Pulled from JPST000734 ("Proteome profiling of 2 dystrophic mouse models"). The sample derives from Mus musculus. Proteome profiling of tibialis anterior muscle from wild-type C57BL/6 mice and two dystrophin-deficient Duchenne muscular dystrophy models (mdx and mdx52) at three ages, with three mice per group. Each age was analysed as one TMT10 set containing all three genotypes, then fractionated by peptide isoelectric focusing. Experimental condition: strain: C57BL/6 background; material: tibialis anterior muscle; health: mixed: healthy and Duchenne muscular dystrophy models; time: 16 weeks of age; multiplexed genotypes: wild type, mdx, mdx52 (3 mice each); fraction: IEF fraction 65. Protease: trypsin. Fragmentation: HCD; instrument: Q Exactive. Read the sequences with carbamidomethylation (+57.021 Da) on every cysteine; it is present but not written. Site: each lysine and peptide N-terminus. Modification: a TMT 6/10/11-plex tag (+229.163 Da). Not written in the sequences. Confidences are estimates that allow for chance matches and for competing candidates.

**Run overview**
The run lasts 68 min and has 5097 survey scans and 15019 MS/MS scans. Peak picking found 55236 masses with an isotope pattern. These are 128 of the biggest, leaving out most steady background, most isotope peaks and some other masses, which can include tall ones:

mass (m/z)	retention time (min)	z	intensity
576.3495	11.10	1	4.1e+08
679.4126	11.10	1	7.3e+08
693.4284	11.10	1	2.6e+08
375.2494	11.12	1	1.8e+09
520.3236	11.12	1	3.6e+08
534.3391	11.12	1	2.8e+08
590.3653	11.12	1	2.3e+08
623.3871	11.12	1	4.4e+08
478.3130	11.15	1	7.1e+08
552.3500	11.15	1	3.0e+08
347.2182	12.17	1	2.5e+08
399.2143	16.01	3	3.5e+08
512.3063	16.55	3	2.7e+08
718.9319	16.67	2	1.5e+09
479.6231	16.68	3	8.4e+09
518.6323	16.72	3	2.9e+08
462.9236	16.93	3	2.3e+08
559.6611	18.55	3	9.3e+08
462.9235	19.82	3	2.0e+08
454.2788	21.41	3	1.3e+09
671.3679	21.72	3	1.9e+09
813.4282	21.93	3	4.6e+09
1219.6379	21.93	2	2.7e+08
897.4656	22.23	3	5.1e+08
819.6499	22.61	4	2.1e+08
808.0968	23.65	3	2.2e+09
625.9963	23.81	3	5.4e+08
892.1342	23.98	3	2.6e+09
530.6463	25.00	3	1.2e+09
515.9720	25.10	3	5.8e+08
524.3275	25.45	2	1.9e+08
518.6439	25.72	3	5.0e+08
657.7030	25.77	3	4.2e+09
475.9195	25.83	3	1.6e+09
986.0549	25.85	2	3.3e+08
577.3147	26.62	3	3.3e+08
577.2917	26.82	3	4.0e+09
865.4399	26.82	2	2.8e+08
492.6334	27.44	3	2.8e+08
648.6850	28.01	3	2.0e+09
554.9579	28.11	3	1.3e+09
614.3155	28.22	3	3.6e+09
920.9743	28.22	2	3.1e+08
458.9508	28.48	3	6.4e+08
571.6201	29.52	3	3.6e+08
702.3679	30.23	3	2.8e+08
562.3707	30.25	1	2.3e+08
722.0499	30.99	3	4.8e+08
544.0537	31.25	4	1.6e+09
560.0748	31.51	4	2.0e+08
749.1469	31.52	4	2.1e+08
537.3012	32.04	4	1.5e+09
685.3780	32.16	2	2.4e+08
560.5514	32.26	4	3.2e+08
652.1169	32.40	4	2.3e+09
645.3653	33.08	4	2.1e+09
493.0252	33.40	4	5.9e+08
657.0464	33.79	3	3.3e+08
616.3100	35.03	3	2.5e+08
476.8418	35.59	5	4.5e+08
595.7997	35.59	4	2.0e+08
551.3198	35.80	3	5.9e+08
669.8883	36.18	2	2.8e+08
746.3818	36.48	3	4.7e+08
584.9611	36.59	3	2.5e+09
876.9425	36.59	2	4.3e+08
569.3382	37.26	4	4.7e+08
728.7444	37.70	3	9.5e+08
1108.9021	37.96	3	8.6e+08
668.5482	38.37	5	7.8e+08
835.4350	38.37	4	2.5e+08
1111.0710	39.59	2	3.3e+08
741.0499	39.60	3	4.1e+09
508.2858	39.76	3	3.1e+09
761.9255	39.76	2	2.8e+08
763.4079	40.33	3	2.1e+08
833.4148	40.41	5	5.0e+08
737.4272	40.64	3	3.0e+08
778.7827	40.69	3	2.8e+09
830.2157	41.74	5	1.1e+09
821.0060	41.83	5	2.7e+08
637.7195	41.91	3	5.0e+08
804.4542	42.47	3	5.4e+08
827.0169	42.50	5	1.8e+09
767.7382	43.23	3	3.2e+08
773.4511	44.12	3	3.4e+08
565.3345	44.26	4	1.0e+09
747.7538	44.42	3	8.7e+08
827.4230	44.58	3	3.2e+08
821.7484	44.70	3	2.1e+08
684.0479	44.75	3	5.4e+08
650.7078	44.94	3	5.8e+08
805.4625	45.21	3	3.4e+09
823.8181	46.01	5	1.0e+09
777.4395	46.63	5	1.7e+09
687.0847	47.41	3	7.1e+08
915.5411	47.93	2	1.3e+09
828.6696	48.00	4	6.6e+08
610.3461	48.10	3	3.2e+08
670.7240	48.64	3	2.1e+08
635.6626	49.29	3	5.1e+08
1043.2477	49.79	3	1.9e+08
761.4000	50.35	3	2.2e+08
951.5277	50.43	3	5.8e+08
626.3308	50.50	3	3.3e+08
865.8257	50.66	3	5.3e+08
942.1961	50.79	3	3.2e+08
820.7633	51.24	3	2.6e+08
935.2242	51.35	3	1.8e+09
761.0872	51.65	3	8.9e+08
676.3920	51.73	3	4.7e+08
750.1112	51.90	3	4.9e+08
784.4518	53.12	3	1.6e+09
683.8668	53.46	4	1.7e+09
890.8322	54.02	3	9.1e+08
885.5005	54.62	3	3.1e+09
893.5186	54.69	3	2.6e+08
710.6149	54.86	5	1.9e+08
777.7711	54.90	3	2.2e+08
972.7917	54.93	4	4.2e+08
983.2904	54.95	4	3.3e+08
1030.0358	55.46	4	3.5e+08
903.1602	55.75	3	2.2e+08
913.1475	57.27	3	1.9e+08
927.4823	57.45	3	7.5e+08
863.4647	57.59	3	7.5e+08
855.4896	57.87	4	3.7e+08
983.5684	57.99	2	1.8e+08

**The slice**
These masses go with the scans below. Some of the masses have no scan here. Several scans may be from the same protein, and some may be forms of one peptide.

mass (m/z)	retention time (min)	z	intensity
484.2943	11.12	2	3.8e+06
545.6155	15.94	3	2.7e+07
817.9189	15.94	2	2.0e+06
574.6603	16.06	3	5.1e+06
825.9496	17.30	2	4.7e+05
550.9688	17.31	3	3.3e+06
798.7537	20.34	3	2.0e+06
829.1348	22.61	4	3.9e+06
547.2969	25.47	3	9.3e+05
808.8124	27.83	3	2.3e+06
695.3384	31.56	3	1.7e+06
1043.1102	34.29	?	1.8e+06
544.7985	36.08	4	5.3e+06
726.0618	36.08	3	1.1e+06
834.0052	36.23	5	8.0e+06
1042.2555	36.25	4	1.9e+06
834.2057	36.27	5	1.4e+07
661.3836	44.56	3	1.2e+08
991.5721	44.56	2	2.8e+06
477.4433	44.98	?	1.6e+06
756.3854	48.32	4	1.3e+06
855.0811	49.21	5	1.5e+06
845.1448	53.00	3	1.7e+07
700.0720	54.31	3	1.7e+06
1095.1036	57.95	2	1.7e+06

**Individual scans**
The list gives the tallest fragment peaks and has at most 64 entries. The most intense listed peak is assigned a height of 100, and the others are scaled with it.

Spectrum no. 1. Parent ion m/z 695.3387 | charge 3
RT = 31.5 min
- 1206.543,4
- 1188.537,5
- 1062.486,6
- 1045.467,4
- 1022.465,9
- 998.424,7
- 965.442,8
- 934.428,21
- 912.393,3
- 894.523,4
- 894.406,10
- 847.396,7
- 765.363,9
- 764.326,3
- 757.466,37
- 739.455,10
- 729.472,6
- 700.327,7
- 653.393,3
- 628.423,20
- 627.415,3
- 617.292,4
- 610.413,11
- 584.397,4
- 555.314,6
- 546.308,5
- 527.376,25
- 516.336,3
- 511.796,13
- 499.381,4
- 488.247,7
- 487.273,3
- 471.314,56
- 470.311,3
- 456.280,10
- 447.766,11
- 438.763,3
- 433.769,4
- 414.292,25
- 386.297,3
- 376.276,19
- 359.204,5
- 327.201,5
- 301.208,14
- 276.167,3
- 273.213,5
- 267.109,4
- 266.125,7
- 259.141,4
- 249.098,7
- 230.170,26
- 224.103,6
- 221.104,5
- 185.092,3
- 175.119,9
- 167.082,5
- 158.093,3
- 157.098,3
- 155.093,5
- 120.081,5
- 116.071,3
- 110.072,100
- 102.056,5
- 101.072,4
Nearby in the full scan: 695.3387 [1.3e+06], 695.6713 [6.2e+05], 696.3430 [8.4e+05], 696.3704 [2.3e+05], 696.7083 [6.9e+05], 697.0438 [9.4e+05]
Peptide call: ALITEHQSFM[+15.9949]EEM[+15.9949]TR (prob. 99%)
From: Microtubule-actin cross-linking factor 1, isoforms 1/2/3/4 (Macf1, Q9QXZ0)
Identified fragments:
H immonium 110.072
b5 757.466
tag ion 230.170
b2 414.292
b3 527.376
b4 628.423
b1 301.208
b7++ 511.796
b4-H2O 610.413
b6++ 447.766
b5-H2O 739.455
y1 175.119
internal HQ 266.125
y8-CH4SO 998.424
internal EH-H2O 249.098
y4-CH4SO 488.247
a5 729.472
b8++ 555.314
b8-H2O++ 546.308
F immonium 120.081
y3-CH4SO 359.204
a1 273.213
E immonium 102.056
y5-CH4SO 617.292
Q immonium 101.072
b6 894.523
internal EH 267.109
a3 499.381
y2-NH3 259.141
y1-NH3 158.093
a2 386.297
y6-CH4SO 764.326
y2 276.167
b6-H2O++ 438.763

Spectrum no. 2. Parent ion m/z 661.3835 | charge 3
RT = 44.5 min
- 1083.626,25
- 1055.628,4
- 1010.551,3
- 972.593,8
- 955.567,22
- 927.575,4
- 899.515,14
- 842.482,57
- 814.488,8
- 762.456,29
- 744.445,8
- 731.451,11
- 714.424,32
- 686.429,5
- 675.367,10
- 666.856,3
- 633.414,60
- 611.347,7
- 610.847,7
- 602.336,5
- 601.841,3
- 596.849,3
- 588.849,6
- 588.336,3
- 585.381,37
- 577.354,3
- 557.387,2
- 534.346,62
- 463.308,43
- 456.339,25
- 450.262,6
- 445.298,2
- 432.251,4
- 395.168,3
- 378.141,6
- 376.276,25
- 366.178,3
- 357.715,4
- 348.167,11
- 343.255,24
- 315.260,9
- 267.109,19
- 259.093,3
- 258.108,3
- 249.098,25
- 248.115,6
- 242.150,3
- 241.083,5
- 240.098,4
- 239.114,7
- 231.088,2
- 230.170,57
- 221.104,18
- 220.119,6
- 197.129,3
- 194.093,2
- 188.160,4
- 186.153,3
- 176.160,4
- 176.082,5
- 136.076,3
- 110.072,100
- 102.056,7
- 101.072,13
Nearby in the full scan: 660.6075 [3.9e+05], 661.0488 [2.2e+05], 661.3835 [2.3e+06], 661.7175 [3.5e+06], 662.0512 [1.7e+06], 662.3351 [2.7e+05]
Peptide call: LLEEQLQHEVASK (prob. 99%)
From: Kinectin (Ktn1, Q61595)
Identified fragments:
H immonium 110.072
y3 534.346
y4 633.414
tag ion 230.170
b5 842.482
y2 463.308
b3 585.381
b4 714.424
y5 762.456
b7 1083.626
y1 376.276
internal HE-H2O 249.098
b2 456.339
b1 343.255
b6 955.567
internal HE 267.109
y6 899.515
Q immonium 101.072
internal HEV-H2O 348.167
b9++ 675.367
a1 315.260
y5-H2O 744.445
a5 814.488
b8++ M+1 611.347
b8++ 610.847
internal HE-CO 239.114
E immonium 102.056
y6++ 450.262
a4 686.429
internal EE-H2O 241.083
b8-NH3++ 602.336
a6 927.575
internal EQ-H2O 240.098
a7 1055.628
b9-NH3++ 666.856
internal QL 242.150
internal HEV 366.178
y7-NH3 1010.551
internal EQ 258.108
internal QHE 395.168
internal EE 259.093
b8-H2O++ 601.841
a3 557.387
y2-H2O 445.298

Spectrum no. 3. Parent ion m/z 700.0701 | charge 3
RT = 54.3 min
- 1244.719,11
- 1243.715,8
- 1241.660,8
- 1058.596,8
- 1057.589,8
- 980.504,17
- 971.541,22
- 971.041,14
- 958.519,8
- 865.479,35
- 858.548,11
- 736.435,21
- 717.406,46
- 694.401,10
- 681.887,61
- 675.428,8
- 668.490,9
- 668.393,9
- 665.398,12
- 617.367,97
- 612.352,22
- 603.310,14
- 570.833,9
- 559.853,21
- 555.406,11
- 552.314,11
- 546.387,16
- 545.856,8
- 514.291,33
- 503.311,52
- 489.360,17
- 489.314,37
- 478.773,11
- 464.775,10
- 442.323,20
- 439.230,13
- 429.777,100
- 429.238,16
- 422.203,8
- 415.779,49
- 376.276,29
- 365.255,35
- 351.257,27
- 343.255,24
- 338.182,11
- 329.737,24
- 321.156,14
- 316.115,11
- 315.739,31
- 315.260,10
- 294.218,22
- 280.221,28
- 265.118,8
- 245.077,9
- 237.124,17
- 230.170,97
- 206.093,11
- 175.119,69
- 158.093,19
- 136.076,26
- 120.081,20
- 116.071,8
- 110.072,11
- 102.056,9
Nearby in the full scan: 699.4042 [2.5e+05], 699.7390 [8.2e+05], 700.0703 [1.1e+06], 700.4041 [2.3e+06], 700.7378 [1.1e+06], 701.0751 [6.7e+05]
Peptide call: KAAEFLDEALLTYR (prob. 99%)
From: Serine/threonine/tyrosine-interacting-like protein 2 (Styxl2, Q148W8)
Identified fragments:
b4++ 429.777
tag ion 230.170
b7++ 617.367
y1 175.119
b8++ 681.887
b5++ 503.311
b9++ 717.406
y7 865.479
b3++ 365.255
Y immonium 136.076
b2++ 329.737
b1++ 294.218
y6 736.435
b6++ 559.853
F immonium 120.081
y1-NH3 158.093
y8 980.504
internal TY-CO 237.124
y2-NH3 321.156
y3 439.230
y5 665.398
b4 858.548
internal DEA 316.115
y4 552.314
y2 338.182
precursor-NH3+++ 694.401
E immonium 102.056
internal DE 245.077
internal TY 265.118
y3-NH3 422.203
Likely also present: LVILEGELER (2+), giving b2 442.323, b3 555.406, y5 603.310, b4 668.490, y8 958.519, y9 1057.589

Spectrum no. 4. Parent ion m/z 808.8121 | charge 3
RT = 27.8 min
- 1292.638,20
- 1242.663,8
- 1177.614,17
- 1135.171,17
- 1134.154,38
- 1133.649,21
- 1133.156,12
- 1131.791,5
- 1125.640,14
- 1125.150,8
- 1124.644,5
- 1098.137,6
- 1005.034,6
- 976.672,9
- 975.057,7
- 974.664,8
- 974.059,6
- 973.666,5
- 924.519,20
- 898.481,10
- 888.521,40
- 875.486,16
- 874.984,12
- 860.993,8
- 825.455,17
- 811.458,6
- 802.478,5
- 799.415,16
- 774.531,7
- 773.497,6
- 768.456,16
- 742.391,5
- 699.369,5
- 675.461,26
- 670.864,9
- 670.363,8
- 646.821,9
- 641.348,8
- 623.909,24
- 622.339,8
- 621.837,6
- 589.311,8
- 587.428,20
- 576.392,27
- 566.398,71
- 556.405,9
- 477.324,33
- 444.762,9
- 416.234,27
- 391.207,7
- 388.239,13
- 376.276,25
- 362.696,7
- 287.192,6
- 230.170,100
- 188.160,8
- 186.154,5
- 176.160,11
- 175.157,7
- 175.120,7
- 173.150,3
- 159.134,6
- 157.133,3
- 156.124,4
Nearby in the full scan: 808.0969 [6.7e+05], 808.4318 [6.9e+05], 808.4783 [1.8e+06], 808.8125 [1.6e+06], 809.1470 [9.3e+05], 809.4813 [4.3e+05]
Peptide call: KGEDSSDDKVVVTK as its M+1 isotope (prob. 99%)
From: Neurofilament medium polypeptide (Nefm, P08553)
Identified fragments:
tag ion 230.170
y6++ 566.398
b4 888.521
y2 477.324
y3 576.392
y4 675.461
y1 376.276
y7++ 623.909
b1 587.428
b8 1292.638
b11++ 924.519
b9++ 825.455
b7 1177.614
y10++ 768.456
b10++ M+1 875.486
b10++ 874.984
b4++ 444.762
b8++ 646.821
internal KVV 556.405
b7++ 589.311
y5 774.531
b12++ 974.059
b3 773.497
precursor-H2O+++ 802.478
y6 1131.791

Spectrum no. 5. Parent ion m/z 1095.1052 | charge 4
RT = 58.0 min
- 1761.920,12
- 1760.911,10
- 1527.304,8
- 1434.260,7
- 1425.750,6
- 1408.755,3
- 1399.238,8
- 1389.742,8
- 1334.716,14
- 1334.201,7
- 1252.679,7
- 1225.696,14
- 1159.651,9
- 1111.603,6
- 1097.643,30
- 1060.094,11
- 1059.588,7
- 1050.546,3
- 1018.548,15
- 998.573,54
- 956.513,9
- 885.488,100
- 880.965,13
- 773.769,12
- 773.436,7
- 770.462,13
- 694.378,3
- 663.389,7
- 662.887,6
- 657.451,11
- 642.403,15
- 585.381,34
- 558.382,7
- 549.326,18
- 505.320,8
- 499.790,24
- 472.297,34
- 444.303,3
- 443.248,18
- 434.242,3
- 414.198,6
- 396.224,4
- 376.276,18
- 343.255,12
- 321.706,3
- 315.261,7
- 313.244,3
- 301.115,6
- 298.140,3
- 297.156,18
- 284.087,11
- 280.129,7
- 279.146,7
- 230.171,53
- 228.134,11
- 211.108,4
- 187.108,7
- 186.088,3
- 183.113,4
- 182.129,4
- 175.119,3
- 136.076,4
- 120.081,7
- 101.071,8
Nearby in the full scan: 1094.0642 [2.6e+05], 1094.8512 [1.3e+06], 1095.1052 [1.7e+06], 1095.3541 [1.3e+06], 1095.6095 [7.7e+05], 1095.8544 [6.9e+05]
Peptide call: LEIGQDLVQVSVAQYADTVKPEFYLNSYTNKR as its M+1 isotope (prob. 80%); alternatively LEIGQDLVQVSVAQ[+0.9840]YADTVKPEFYLNSYTNKR (prob. 15%)
Deamidation and a 13C precursor both add about 1 Da.
From: Collagen alpha-3(VI) chain (Col6a3, E9PWQ3)
Identified fragments (first sequence):
b6 885.488
b7 998.573
tag ion 230.171
b3 585.381
b2 472.297
b8 1097.643
b4 642.403
b9 1225.696
b5 770.462
y12++ 880.965
y12 M+1 1761.920
y15+++ M+1 773.769
b1 343.255
y13++ M+1 1060.094
internal VQ 228.134
y12 1760.911
y15++ 1159.651
Q immonium 101.071
y19-NH3++ 1389.742
y15+++ 773.436
F immonium 120.081
internal VS 187.108
y13++ 1059.588
y17++ 1252.679
internal TVK 558.382
y18++ 1334.201
a1 315.261
y7 1111.603
internal IGQD 414.198
internal GQD 301.115
Y immonium 136.076
y1 175.119
internal GQ 186.088
a2 444.303
y9++ 694.378

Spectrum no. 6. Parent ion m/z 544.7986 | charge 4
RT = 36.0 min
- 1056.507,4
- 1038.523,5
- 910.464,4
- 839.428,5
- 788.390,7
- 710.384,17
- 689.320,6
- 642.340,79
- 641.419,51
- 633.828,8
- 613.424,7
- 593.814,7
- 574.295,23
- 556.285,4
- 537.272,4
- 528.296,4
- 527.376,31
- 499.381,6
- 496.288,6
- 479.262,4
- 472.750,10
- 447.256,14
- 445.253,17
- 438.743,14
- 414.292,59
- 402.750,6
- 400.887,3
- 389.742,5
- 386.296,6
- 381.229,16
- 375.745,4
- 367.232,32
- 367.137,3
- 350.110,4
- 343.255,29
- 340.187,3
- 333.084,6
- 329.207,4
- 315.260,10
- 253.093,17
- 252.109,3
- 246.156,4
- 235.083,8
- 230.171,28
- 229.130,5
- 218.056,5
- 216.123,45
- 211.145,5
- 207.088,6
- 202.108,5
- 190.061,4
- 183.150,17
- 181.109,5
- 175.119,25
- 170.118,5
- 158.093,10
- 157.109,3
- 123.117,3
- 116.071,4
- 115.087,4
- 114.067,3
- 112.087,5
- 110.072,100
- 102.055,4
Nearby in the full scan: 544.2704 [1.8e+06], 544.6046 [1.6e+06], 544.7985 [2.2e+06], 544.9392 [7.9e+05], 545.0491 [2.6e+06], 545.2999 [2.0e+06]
Peptide call: LAINHDPLERVDEAQAR (prob. 99%)
From: Myopalladin (Mypn, Q5DTJ9)
Identified fragments:
H immonium 110.072
y11++ 642.340
b2 414.292
b4 641.419
b3 527.376
b1 343.255
tag ion 230.171
y1 175.119
y5 574.295
internal HD 253.093
y4 445.253
internal PLERVD 710.384
internal PL-CO 183.150
b5-NH3++ 381.229
b6++ 447.256
b6-NH3++ 438.743
y8++ 472.750
y1-NH3 158.093
a1 315.260
y11-NH3++ 633.828
a4 613.424
y7 788.390
y10++ 593.814
y6 689.320
a3 499.381
a2 386.296
internal PLER 496.288
R-NH3 immonium 112.087
b5++ 389.742
internal PL 211.145
y2-NH3 229.130
E immonium 102.055
y9-NH3 1056.507
y9++ 537.272
y2 246.156
y5-H2O 556.285
internal NH 252.109
y1-H2O 157.109
internal NHD 367.137
internal PLE 340.187

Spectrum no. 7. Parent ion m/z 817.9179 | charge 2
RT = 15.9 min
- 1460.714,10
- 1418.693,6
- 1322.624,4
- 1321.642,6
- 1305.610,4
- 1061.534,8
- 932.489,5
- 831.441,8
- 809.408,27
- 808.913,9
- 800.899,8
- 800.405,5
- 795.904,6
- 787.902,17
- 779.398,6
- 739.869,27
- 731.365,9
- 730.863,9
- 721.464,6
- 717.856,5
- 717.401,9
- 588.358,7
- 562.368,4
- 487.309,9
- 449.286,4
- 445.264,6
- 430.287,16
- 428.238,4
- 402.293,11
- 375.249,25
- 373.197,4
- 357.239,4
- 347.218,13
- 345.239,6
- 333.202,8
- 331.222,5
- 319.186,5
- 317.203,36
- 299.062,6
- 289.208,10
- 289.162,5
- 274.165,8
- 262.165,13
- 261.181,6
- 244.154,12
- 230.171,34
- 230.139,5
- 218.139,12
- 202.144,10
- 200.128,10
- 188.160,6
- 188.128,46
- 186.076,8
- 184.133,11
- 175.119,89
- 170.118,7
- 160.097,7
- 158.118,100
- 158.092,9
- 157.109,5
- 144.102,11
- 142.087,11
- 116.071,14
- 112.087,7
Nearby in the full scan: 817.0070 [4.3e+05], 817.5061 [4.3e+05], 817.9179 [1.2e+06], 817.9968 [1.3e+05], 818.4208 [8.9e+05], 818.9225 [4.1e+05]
Peptide call: SIGTENTEENRR (prob. 99%)
From: Fructose-bisphosphate aldolase A (Aldoa, P05064)
Identified fragments:
y1 175.119
b1 317.203
tag ion 230.171
precursor-NH3++ 809.408
b2 430.287
a2 402.293
b11 1460.714
a1 289.208
b3 487.309
precursor-H2O++ 808.913
b11++ M+1 731.365
b5 717.401
b11++ 730.863
y1-NH3 158.092
b8 1061.534
b6 831.441
b4 588.358
R-NH3 immonium 112.087
y3 445.264
b7 932.489
y2 331.222
y1-H2O 157.109
y3-NH3 428.238

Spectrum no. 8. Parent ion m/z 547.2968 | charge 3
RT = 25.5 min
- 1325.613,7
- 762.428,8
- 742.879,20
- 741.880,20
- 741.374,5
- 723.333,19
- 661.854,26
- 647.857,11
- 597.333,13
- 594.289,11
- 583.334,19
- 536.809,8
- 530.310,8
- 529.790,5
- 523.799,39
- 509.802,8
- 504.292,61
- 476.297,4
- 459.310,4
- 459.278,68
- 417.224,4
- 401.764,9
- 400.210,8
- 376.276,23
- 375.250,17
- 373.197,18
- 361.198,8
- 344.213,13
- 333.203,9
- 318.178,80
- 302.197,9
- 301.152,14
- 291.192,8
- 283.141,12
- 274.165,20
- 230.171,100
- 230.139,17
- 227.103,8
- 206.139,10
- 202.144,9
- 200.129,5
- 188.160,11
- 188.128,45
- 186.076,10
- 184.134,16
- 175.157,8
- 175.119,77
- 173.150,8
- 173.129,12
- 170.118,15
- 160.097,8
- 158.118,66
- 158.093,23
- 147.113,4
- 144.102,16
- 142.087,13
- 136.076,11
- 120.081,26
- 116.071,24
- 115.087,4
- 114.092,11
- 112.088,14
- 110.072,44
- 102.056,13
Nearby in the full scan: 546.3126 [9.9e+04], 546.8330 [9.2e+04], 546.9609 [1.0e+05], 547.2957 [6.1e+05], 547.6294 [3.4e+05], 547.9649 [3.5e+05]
Peptide call: NTKDEFEE[+14.0157]R (prob. 90%)
From: Eukaryotic translation initiation factor 5B (Eif5b, Q05D44)
Identified fragments:
tag ion 230.171
y2 318.178
y1 175.119
b4++ 459.278
b5++ 523.799
b7++ 661.854
F immonium 120.081
y1-NH3 158.093
y5 723.333
y2-NH3 301.152
R-NH3 immonium 112.088
E immonium 102.056
b1 344.213
b6++ 597.333
y4 594.289
b3++ 401.764

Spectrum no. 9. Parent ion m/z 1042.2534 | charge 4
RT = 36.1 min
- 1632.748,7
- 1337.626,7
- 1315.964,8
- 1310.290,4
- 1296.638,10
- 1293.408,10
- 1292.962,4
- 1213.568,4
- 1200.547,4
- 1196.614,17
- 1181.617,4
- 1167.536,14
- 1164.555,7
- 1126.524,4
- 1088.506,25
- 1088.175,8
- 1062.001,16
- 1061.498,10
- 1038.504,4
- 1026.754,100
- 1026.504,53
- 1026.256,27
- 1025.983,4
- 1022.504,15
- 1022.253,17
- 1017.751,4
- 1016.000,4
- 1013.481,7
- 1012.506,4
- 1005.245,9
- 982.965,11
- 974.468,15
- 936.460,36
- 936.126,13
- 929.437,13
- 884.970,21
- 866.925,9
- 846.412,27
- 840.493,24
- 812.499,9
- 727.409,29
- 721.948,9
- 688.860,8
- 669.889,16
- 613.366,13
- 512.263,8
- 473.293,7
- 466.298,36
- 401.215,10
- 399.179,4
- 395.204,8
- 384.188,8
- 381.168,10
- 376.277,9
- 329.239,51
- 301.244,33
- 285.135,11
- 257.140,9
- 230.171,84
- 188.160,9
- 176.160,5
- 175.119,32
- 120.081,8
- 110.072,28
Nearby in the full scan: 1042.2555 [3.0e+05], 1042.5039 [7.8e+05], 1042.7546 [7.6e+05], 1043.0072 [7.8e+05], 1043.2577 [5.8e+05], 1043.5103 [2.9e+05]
Peptide call: VHFNLPEDDKDM[+15.9949]EASSGSGAANTSQTRPNSFPER (prob. 90%)
From: Myopalladin (Mypn, Q5DTJ9)
Identified fragments:
precursor-CH4SO++++ M+2 1026.754
tag ion 230.171
precursor-CH4SO++++ M+1 1026.504
b1 329.239
b2 466.298
a1 301.244
y1 175.119
b4 727.409
H immonium 110.072
y7 846.412
precursor-CH4SO++++ 1026.256
b5 840.493
b11++ 884.970
y21++ M+1 1062.001
internal PEDDKD 929.437
b3 613.366
b9 1296.638
y21++ 1061.498
y3 401.215
y16++ 866.925
a5 812.499
internal HFNL 512.263
y3-NH3 384.188
F immonium 120.081
b8 1181.617
y20++ 1025.983
internal HFN 399.179

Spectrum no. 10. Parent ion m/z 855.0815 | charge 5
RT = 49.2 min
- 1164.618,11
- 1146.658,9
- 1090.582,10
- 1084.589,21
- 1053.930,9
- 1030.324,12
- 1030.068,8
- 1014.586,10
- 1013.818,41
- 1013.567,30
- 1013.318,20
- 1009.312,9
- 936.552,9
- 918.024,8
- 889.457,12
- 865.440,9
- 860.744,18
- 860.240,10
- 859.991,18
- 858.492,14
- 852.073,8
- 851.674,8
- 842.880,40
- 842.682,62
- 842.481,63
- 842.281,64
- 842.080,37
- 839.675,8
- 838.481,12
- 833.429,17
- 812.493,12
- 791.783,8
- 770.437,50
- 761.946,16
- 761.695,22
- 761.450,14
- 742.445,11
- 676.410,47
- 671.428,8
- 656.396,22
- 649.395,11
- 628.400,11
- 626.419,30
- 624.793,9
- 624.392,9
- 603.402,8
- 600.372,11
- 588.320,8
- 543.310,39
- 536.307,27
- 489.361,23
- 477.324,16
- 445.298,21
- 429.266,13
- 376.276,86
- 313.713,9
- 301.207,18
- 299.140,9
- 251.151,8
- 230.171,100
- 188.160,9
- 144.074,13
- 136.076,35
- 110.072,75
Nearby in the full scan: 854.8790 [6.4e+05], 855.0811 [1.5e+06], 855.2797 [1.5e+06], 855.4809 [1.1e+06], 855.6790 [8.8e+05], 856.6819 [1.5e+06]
Peptide call: AQNLNPM[+15.9949]VDVKVDTEDVEKKPESFFTK as its M+1 isotope (prob. 80%); alternatively AQNLNP[+15.9949]MVDVKVDTEDVEKKPESFFTK as its M+1 isotope (prob. 5%)
The doubt is over which residue is modified.
From: SUMO-activating enzyme subunit 1 (Sae1, Q9R1T2)
Identified fragments (first sequence):
tag ion 230.171
y1 376.276
precursor-CH4SO^5 M+1 842.281
precursor-CH4SO^5 M+2 842.481
precursor-CH4SO^5 M+3 842.682
b5 770.437
y11+++ 676.410
b3 543.310
precursor-CH4SO^5 842.080
b4 656.396
y7 1084.589
b1 301.207
y2 477.324
y5 858.492
b2 429.266
a5 742.445
y9+++ 600.372
a4 628.400
b9-CH4SO 1164.618
y3 624.392
internal VDVK 671.428

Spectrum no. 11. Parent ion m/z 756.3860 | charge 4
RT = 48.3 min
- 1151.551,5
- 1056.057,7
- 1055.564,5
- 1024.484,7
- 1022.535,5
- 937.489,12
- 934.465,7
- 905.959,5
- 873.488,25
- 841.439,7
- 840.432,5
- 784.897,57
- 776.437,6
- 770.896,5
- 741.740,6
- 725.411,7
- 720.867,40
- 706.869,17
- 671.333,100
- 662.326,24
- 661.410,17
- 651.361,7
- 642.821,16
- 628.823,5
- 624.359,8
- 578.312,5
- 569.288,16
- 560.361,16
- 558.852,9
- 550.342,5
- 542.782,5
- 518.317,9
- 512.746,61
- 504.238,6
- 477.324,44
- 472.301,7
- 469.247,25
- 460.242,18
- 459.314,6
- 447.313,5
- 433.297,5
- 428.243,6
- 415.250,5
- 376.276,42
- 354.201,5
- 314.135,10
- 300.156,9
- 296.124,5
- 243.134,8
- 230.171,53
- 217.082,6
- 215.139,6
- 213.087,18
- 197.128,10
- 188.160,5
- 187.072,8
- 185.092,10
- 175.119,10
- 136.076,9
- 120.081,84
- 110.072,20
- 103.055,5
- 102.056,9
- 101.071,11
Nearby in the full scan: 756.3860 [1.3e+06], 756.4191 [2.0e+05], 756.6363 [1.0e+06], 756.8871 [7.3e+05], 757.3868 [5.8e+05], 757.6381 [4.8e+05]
Peptide call: RHPCEDIFGVQLEGAFPDTM[+15.9949]TK (prob. 99%)
From: tRNA-dihydrouridine(47) synthase [NAD(P)(+)]-like (Dus3l, Q91XI1)
Identified fragments:
b9++ 671.333
F immonium 120.081
b6++ 512.746
b11++ 784.897
tag ion 230.171
y2 477.324
y1 376.276
b10++ 720.867
y6-CH4SO 873.488
y6++ 469.247
b9-H2O++ 662.326
H immonium 110.072
internal PD 213.087
y6-H2O++ 460.242
y4-CH4SO 661.410
b8++ 642.821
y3-CH4SO 560.361
b7++ 569.288
y6 937.489
Q immonium 101.071
internal PDT 314.135
internal PD-CO 185.092
internal LEG 300.156
E immonium 102.056
internal LE 243.134
y3 624.359
internal EG 187.072
y4 725.411
b14++ 934.465
b6 1024.484
b12++ 841.439
y5-CH4SO 776.437
internal LE-CO 215.139
y2-H2O 459.314
internal DT 217.082
b6-NH3++ 504.238
y4-H2O++ 354.201
y7++ 542.782
b13++ 905.959
y5 840.432
internal PDT-H2O 296.124

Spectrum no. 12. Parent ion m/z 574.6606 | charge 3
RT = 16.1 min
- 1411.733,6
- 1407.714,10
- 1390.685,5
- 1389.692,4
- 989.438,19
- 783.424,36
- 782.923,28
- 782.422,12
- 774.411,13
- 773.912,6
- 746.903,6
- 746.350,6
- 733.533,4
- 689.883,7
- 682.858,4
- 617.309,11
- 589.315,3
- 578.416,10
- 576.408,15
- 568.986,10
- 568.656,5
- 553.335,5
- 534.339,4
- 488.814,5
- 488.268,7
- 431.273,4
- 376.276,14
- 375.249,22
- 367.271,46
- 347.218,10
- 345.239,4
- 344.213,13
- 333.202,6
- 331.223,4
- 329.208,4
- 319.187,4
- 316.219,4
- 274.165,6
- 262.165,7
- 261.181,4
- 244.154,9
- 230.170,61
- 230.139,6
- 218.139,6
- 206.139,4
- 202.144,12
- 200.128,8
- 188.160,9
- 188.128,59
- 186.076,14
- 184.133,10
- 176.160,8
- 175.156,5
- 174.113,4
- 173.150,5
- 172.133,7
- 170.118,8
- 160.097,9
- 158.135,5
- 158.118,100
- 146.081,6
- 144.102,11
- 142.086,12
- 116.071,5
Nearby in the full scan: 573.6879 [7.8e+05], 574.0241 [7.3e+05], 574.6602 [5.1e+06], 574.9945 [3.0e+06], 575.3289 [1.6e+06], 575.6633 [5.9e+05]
Peptide call: NGSEEQDKK (prob. 99%)
From: Kinectin (Ktn1, Q61595)
Identified fragments:
tag ion 230.170
y2++ 367.271
b7 989.438
y1 376.276
b1 344.213
b4 617.309
precursor-NH3+++ 568.986
b3 488.268
y8++ 689.883
b5 746.350
y4++ 488.814
precursor-H2O+++ 568.656
y5++ 553.335
y2 733.533
a1 316.219
a4 589.315

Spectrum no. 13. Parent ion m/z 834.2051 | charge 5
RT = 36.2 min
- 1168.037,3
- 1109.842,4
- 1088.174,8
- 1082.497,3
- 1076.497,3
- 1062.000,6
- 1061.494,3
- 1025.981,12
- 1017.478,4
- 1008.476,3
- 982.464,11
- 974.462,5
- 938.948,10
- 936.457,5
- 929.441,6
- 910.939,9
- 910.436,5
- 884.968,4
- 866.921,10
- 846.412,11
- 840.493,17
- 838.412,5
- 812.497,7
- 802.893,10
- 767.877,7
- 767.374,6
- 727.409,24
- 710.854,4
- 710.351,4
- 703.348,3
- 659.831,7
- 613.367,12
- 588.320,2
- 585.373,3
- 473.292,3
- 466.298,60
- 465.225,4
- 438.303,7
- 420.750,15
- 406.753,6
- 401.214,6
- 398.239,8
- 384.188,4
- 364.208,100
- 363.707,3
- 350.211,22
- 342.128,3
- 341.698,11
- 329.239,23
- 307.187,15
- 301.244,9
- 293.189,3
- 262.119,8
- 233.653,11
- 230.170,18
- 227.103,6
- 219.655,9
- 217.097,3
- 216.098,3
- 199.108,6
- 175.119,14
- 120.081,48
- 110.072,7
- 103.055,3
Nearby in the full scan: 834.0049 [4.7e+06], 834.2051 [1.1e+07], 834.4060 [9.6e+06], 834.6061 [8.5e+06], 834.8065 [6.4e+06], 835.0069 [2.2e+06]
Peptide call: VHFNLPEDDKDM[+15.9949]EASSGSGAANTSQTRPNSFPER as its M+1 isotope (prob. 98%)
From: Myopalladin (Mypn, Q5DTJ9)
Identified fragments:
b4++ 364.208
b2 466.298
F immonium 120.081
b4 727.409
b1 329.239
tag ion 230.170
b5 840.493
b5++ 420.750
b3++ 307.187
y1 175.119
y20++ 1025.981
b3 613.367
b2++ 233.653
y19++ 982.464
y7 846.412
y16++ 866.921
y14++ 802.893
y18++ 938.948
a1 301.244
y17++ M+1 910.939
internal FN 262.119
y13++ M+1 767.877
H immonium 110.072
a5 812.497
a2 438.303
y11++ 659.831
y3 401.214
internal PEDDKD 929.441
y13++ 767.374
internal PE-CO 199.108
y21++ M+1 1062.000
internal PE 227.103
y17++ 910.436
y15++ 838.412
y3-NH3 384.188
b11++ 884.968
y12++ M+1 710.854
y12++ 710.351
y21++ 1061.494
internal PED 342.128
internal DDKD 703.348
internal NT 216.098
a3 585.373
internal DK 473.292
internal DDK 588.320

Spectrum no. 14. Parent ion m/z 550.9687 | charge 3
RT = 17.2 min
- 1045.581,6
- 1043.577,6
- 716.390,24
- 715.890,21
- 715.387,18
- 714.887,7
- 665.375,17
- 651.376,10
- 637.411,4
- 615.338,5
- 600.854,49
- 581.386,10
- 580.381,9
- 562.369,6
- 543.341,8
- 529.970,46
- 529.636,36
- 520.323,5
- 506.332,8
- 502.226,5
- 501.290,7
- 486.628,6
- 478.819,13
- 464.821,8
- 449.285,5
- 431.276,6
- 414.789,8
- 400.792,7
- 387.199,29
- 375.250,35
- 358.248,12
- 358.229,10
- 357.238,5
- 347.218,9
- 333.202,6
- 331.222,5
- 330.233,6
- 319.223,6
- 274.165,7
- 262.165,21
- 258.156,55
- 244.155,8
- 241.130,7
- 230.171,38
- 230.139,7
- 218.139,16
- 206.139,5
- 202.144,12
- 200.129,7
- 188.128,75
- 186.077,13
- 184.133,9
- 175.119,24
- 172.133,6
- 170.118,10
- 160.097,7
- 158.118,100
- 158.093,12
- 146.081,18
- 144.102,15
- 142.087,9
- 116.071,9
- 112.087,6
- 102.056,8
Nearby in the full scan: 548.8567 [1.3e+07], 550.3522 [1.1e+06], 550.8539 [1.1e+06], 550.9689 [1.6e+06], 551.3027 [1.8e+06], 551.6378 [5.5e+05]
Peptide call: QKLQEDEM[+15.9949]R (prob. 99%)
From: UBX domain-containing protein 1 (Ubxn1, Q922Y1)
Identified fragments:
y2-CH4SO 258.156
b6++ 600.854
precursor-CH4SO+++ M+1 529.970
tag ion 230.171
precursor-CH4SO+++ 529.636
y3-CH4SO 387.199
y1 175.119
b7++ 665.375
b4++ 478.819
b2++ 358.248
y1-NH3 158.093
b1 358.229
b3++ 414.789
b5++ 543.341
E immonium 102.056
R-NH3 immonium 112.087
a1 330.233
y4-CH4SO 502.226

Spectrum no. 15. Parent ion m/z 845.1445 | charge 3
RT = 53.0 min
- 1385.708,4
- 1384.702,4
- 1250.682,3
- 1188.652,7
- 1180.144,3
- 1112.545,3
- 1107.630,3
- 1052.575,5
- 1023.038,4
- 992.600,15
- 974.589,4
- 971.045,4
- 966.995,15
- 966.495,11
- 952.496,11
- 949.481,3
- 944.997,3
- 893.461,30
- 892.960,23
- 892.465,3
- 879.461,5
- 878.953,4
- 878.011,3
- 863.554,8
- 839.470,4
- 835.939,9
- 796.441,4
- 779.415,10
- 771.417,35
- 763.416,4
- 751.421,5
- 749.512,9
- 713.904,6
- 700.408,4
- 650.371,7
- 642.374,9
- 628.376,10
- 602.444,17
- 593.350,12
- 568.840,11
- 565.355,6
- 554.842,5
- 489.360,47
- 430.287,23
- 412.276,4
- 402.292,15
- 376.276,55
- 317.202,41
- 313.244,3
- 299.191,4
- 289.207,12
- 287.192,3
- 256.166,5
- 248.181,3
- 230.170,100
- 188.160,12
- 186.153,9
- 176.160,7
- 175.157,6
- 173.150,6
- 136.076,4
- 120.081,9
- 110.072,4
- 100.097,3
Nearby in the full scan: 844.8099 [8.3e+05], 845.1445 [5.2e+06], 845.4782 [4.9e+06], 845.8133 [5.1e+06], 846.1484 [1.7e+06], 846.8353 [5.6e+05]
Peptide call: SIYGEKFE[+14.0157]DENFILK (prob. 90%)
From: Peptidyl-prolyl cis-trans isomerase A (Ppia, P17742)
Identified fragments:
tag ion 230.170
y1 376.276
y2 489.360
b1 317.202
b9++ 771.417
b11++ M+1 893.461
b2 430.287
b11++ 892.960
y3 602.444
b12++ M+1 966.995
a2 402.292
y6 992.600
a1 289.207
b3 593.350
b12++ 966.495
b6++ 568.840
b5 779.415
b7++ 642.374
F immonium 120.081
y4 749.512
b10++ 835.939
y5 863.554
b4 650.371
b8++ 713.904
a3 565.355
y13++ 1052.575
a5 751.421
y12++ 971.045
y6-H2O 974.589
precursor-NH3+++ 839.470
b2-H2O 412.276
b13++ 1023.038
Y immonium 136.076
internal KFE[+14.0157]D 763.416
y7 1107.630
y10++ 878.011
y8 1250.682

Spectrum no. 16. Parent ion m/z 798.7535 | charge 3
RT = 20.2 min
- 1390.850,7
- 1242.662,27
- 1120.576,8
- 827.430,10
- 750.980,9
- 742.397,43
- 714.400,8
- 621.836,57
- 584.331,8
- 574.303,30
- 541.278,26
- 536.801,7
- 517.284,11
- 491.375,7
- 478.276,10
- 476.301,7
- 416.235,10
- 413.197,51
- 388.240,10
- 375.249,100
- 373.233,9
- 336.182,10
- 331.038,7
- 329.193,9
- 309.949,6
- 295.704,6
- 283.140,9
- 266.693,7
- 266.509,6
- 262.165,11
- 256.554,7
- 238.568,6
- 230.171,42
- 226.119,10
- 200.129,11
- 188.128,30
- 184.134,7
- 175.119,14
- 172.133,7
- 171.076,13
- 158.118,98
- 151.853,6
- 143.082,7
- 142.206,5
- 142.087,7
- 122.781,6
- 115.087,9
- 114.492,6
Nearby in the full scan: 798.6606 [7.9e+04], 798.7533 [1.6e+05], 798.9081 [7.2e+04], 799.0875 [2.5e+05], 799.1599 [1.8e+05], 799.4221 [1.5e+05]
Peptide call: GETGPAGPQGAP[+15.9949]GPAGEEGKR (prob. 40%)
From: Collagen alpha-1(II) chain (Col2a1, P28481), if the peptide is right
Identified fragments:
y10++ 621.836
b6 742.397
tag ion 230.171
b4 574.303
y10 1242.662
y1 175.119
b3 517.284
internal GPA 226.119
a2 388.240
b2 416.235
internal GPQ 283.140
a6 714.400
y8++ 536.801
y2++ 266.693

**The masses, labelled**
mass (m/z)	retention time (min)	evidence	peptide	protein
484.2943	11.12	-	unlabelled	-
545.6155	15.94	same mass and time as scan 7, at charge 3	SIGTENTEENRR	Aldoa
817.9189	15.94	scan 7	SIGTENTEENRR	Aldoa
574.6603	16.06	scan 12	NGSEEQDKK	Ktn1
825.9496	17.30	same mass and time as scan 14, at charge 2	QKLQEDEM[+15.9949]R	Ubxn1
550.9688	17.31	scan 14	QKLQEDEM[+15.9949]R	Ubxn1
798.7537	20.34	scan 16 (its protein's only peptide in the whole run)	GETGPAGPQGAP[+15.9949]GPAGEEGKR (only a guess)	Col2a1, if the peptide is right (rests on one peptide)
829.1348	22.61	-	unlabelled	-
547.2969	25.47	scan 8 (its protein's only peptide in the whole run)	NTKDEFEE[+14.0157]R	Eif5b (rests on one peptide)
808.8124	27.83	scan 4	KGEDSSDDKVVVTK as its M+1 isotope	Nefm
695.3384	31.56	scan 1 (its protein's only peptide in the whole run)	ALITEHQSFM[+15.9949]EEM[+15.9949]TR	Macf1 (rests on one peptide)
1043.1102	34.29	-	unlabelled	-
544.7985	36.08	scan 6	LAINHDPLERVDEAQAR	Mypn
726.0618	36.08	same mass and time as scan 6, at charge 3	LAINHDPLERVDEAQAR	Mypn
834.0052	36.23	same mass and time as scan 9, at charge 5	VHFNLPEDDKDM[+15.9949]EASSGSGAANTSQTRPNSFPER	Mypn
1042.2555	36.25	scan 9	VHFNLPEDDKDM[+15.9949]EASSGSGAANTSQTRPNSFPER	Mypn
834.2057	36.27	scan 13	VHFNLPEDDKDM[+15.9949]EASSGSGAANTSQTRPNSFPER as its M+1 isotope	Mypn
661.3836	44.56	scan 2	LLEEQLQHEVASK	Ktn1
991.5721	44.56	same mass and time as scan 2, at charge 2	LLEEQLQHEVASK	Ktn1
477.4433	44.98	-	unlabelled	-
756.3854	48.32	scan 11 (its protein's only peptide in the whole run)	RHPCEDIFGVQLEGAFPDTM[+15.9949]TK	Dus3l (rests on one peptide)
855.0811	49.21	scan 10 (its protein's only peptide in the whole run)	AQNLNPM[+15.9949]VDVKVDTEDVEKKPESFFTK as its M+1 isotope (site uncertain)	Sae1 (rests on one peptide)
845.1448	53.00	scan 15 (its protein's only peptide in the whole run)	SIYGEKFE[+14.0157]DENFILK	Ppia (rests on one peptide)
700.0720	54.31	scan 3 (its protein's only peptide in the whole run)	KAAEFLDEALLTYR	Styxl2 (rests on one peptide)
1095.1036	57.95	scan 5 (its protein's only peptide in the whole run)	LEIGQDLVQVSVAQYADTVKPEFYLNSYTNKR as its M+1 isotope (uncertain)	Col6a3 (rests on one peptide)

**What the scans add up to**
- Scans 2 and 12: 2 peptides of Kinectin (Ktn1, Q61595). These scans cover residues 174-182 and 687-699 of its 1327 residues.
- Scans 6, 9 and 13: 2 peptides of Myopalladin (Mypn, Q5DTJ9). These scans cover residues 79-95 and 595-628 of its 1315 residues.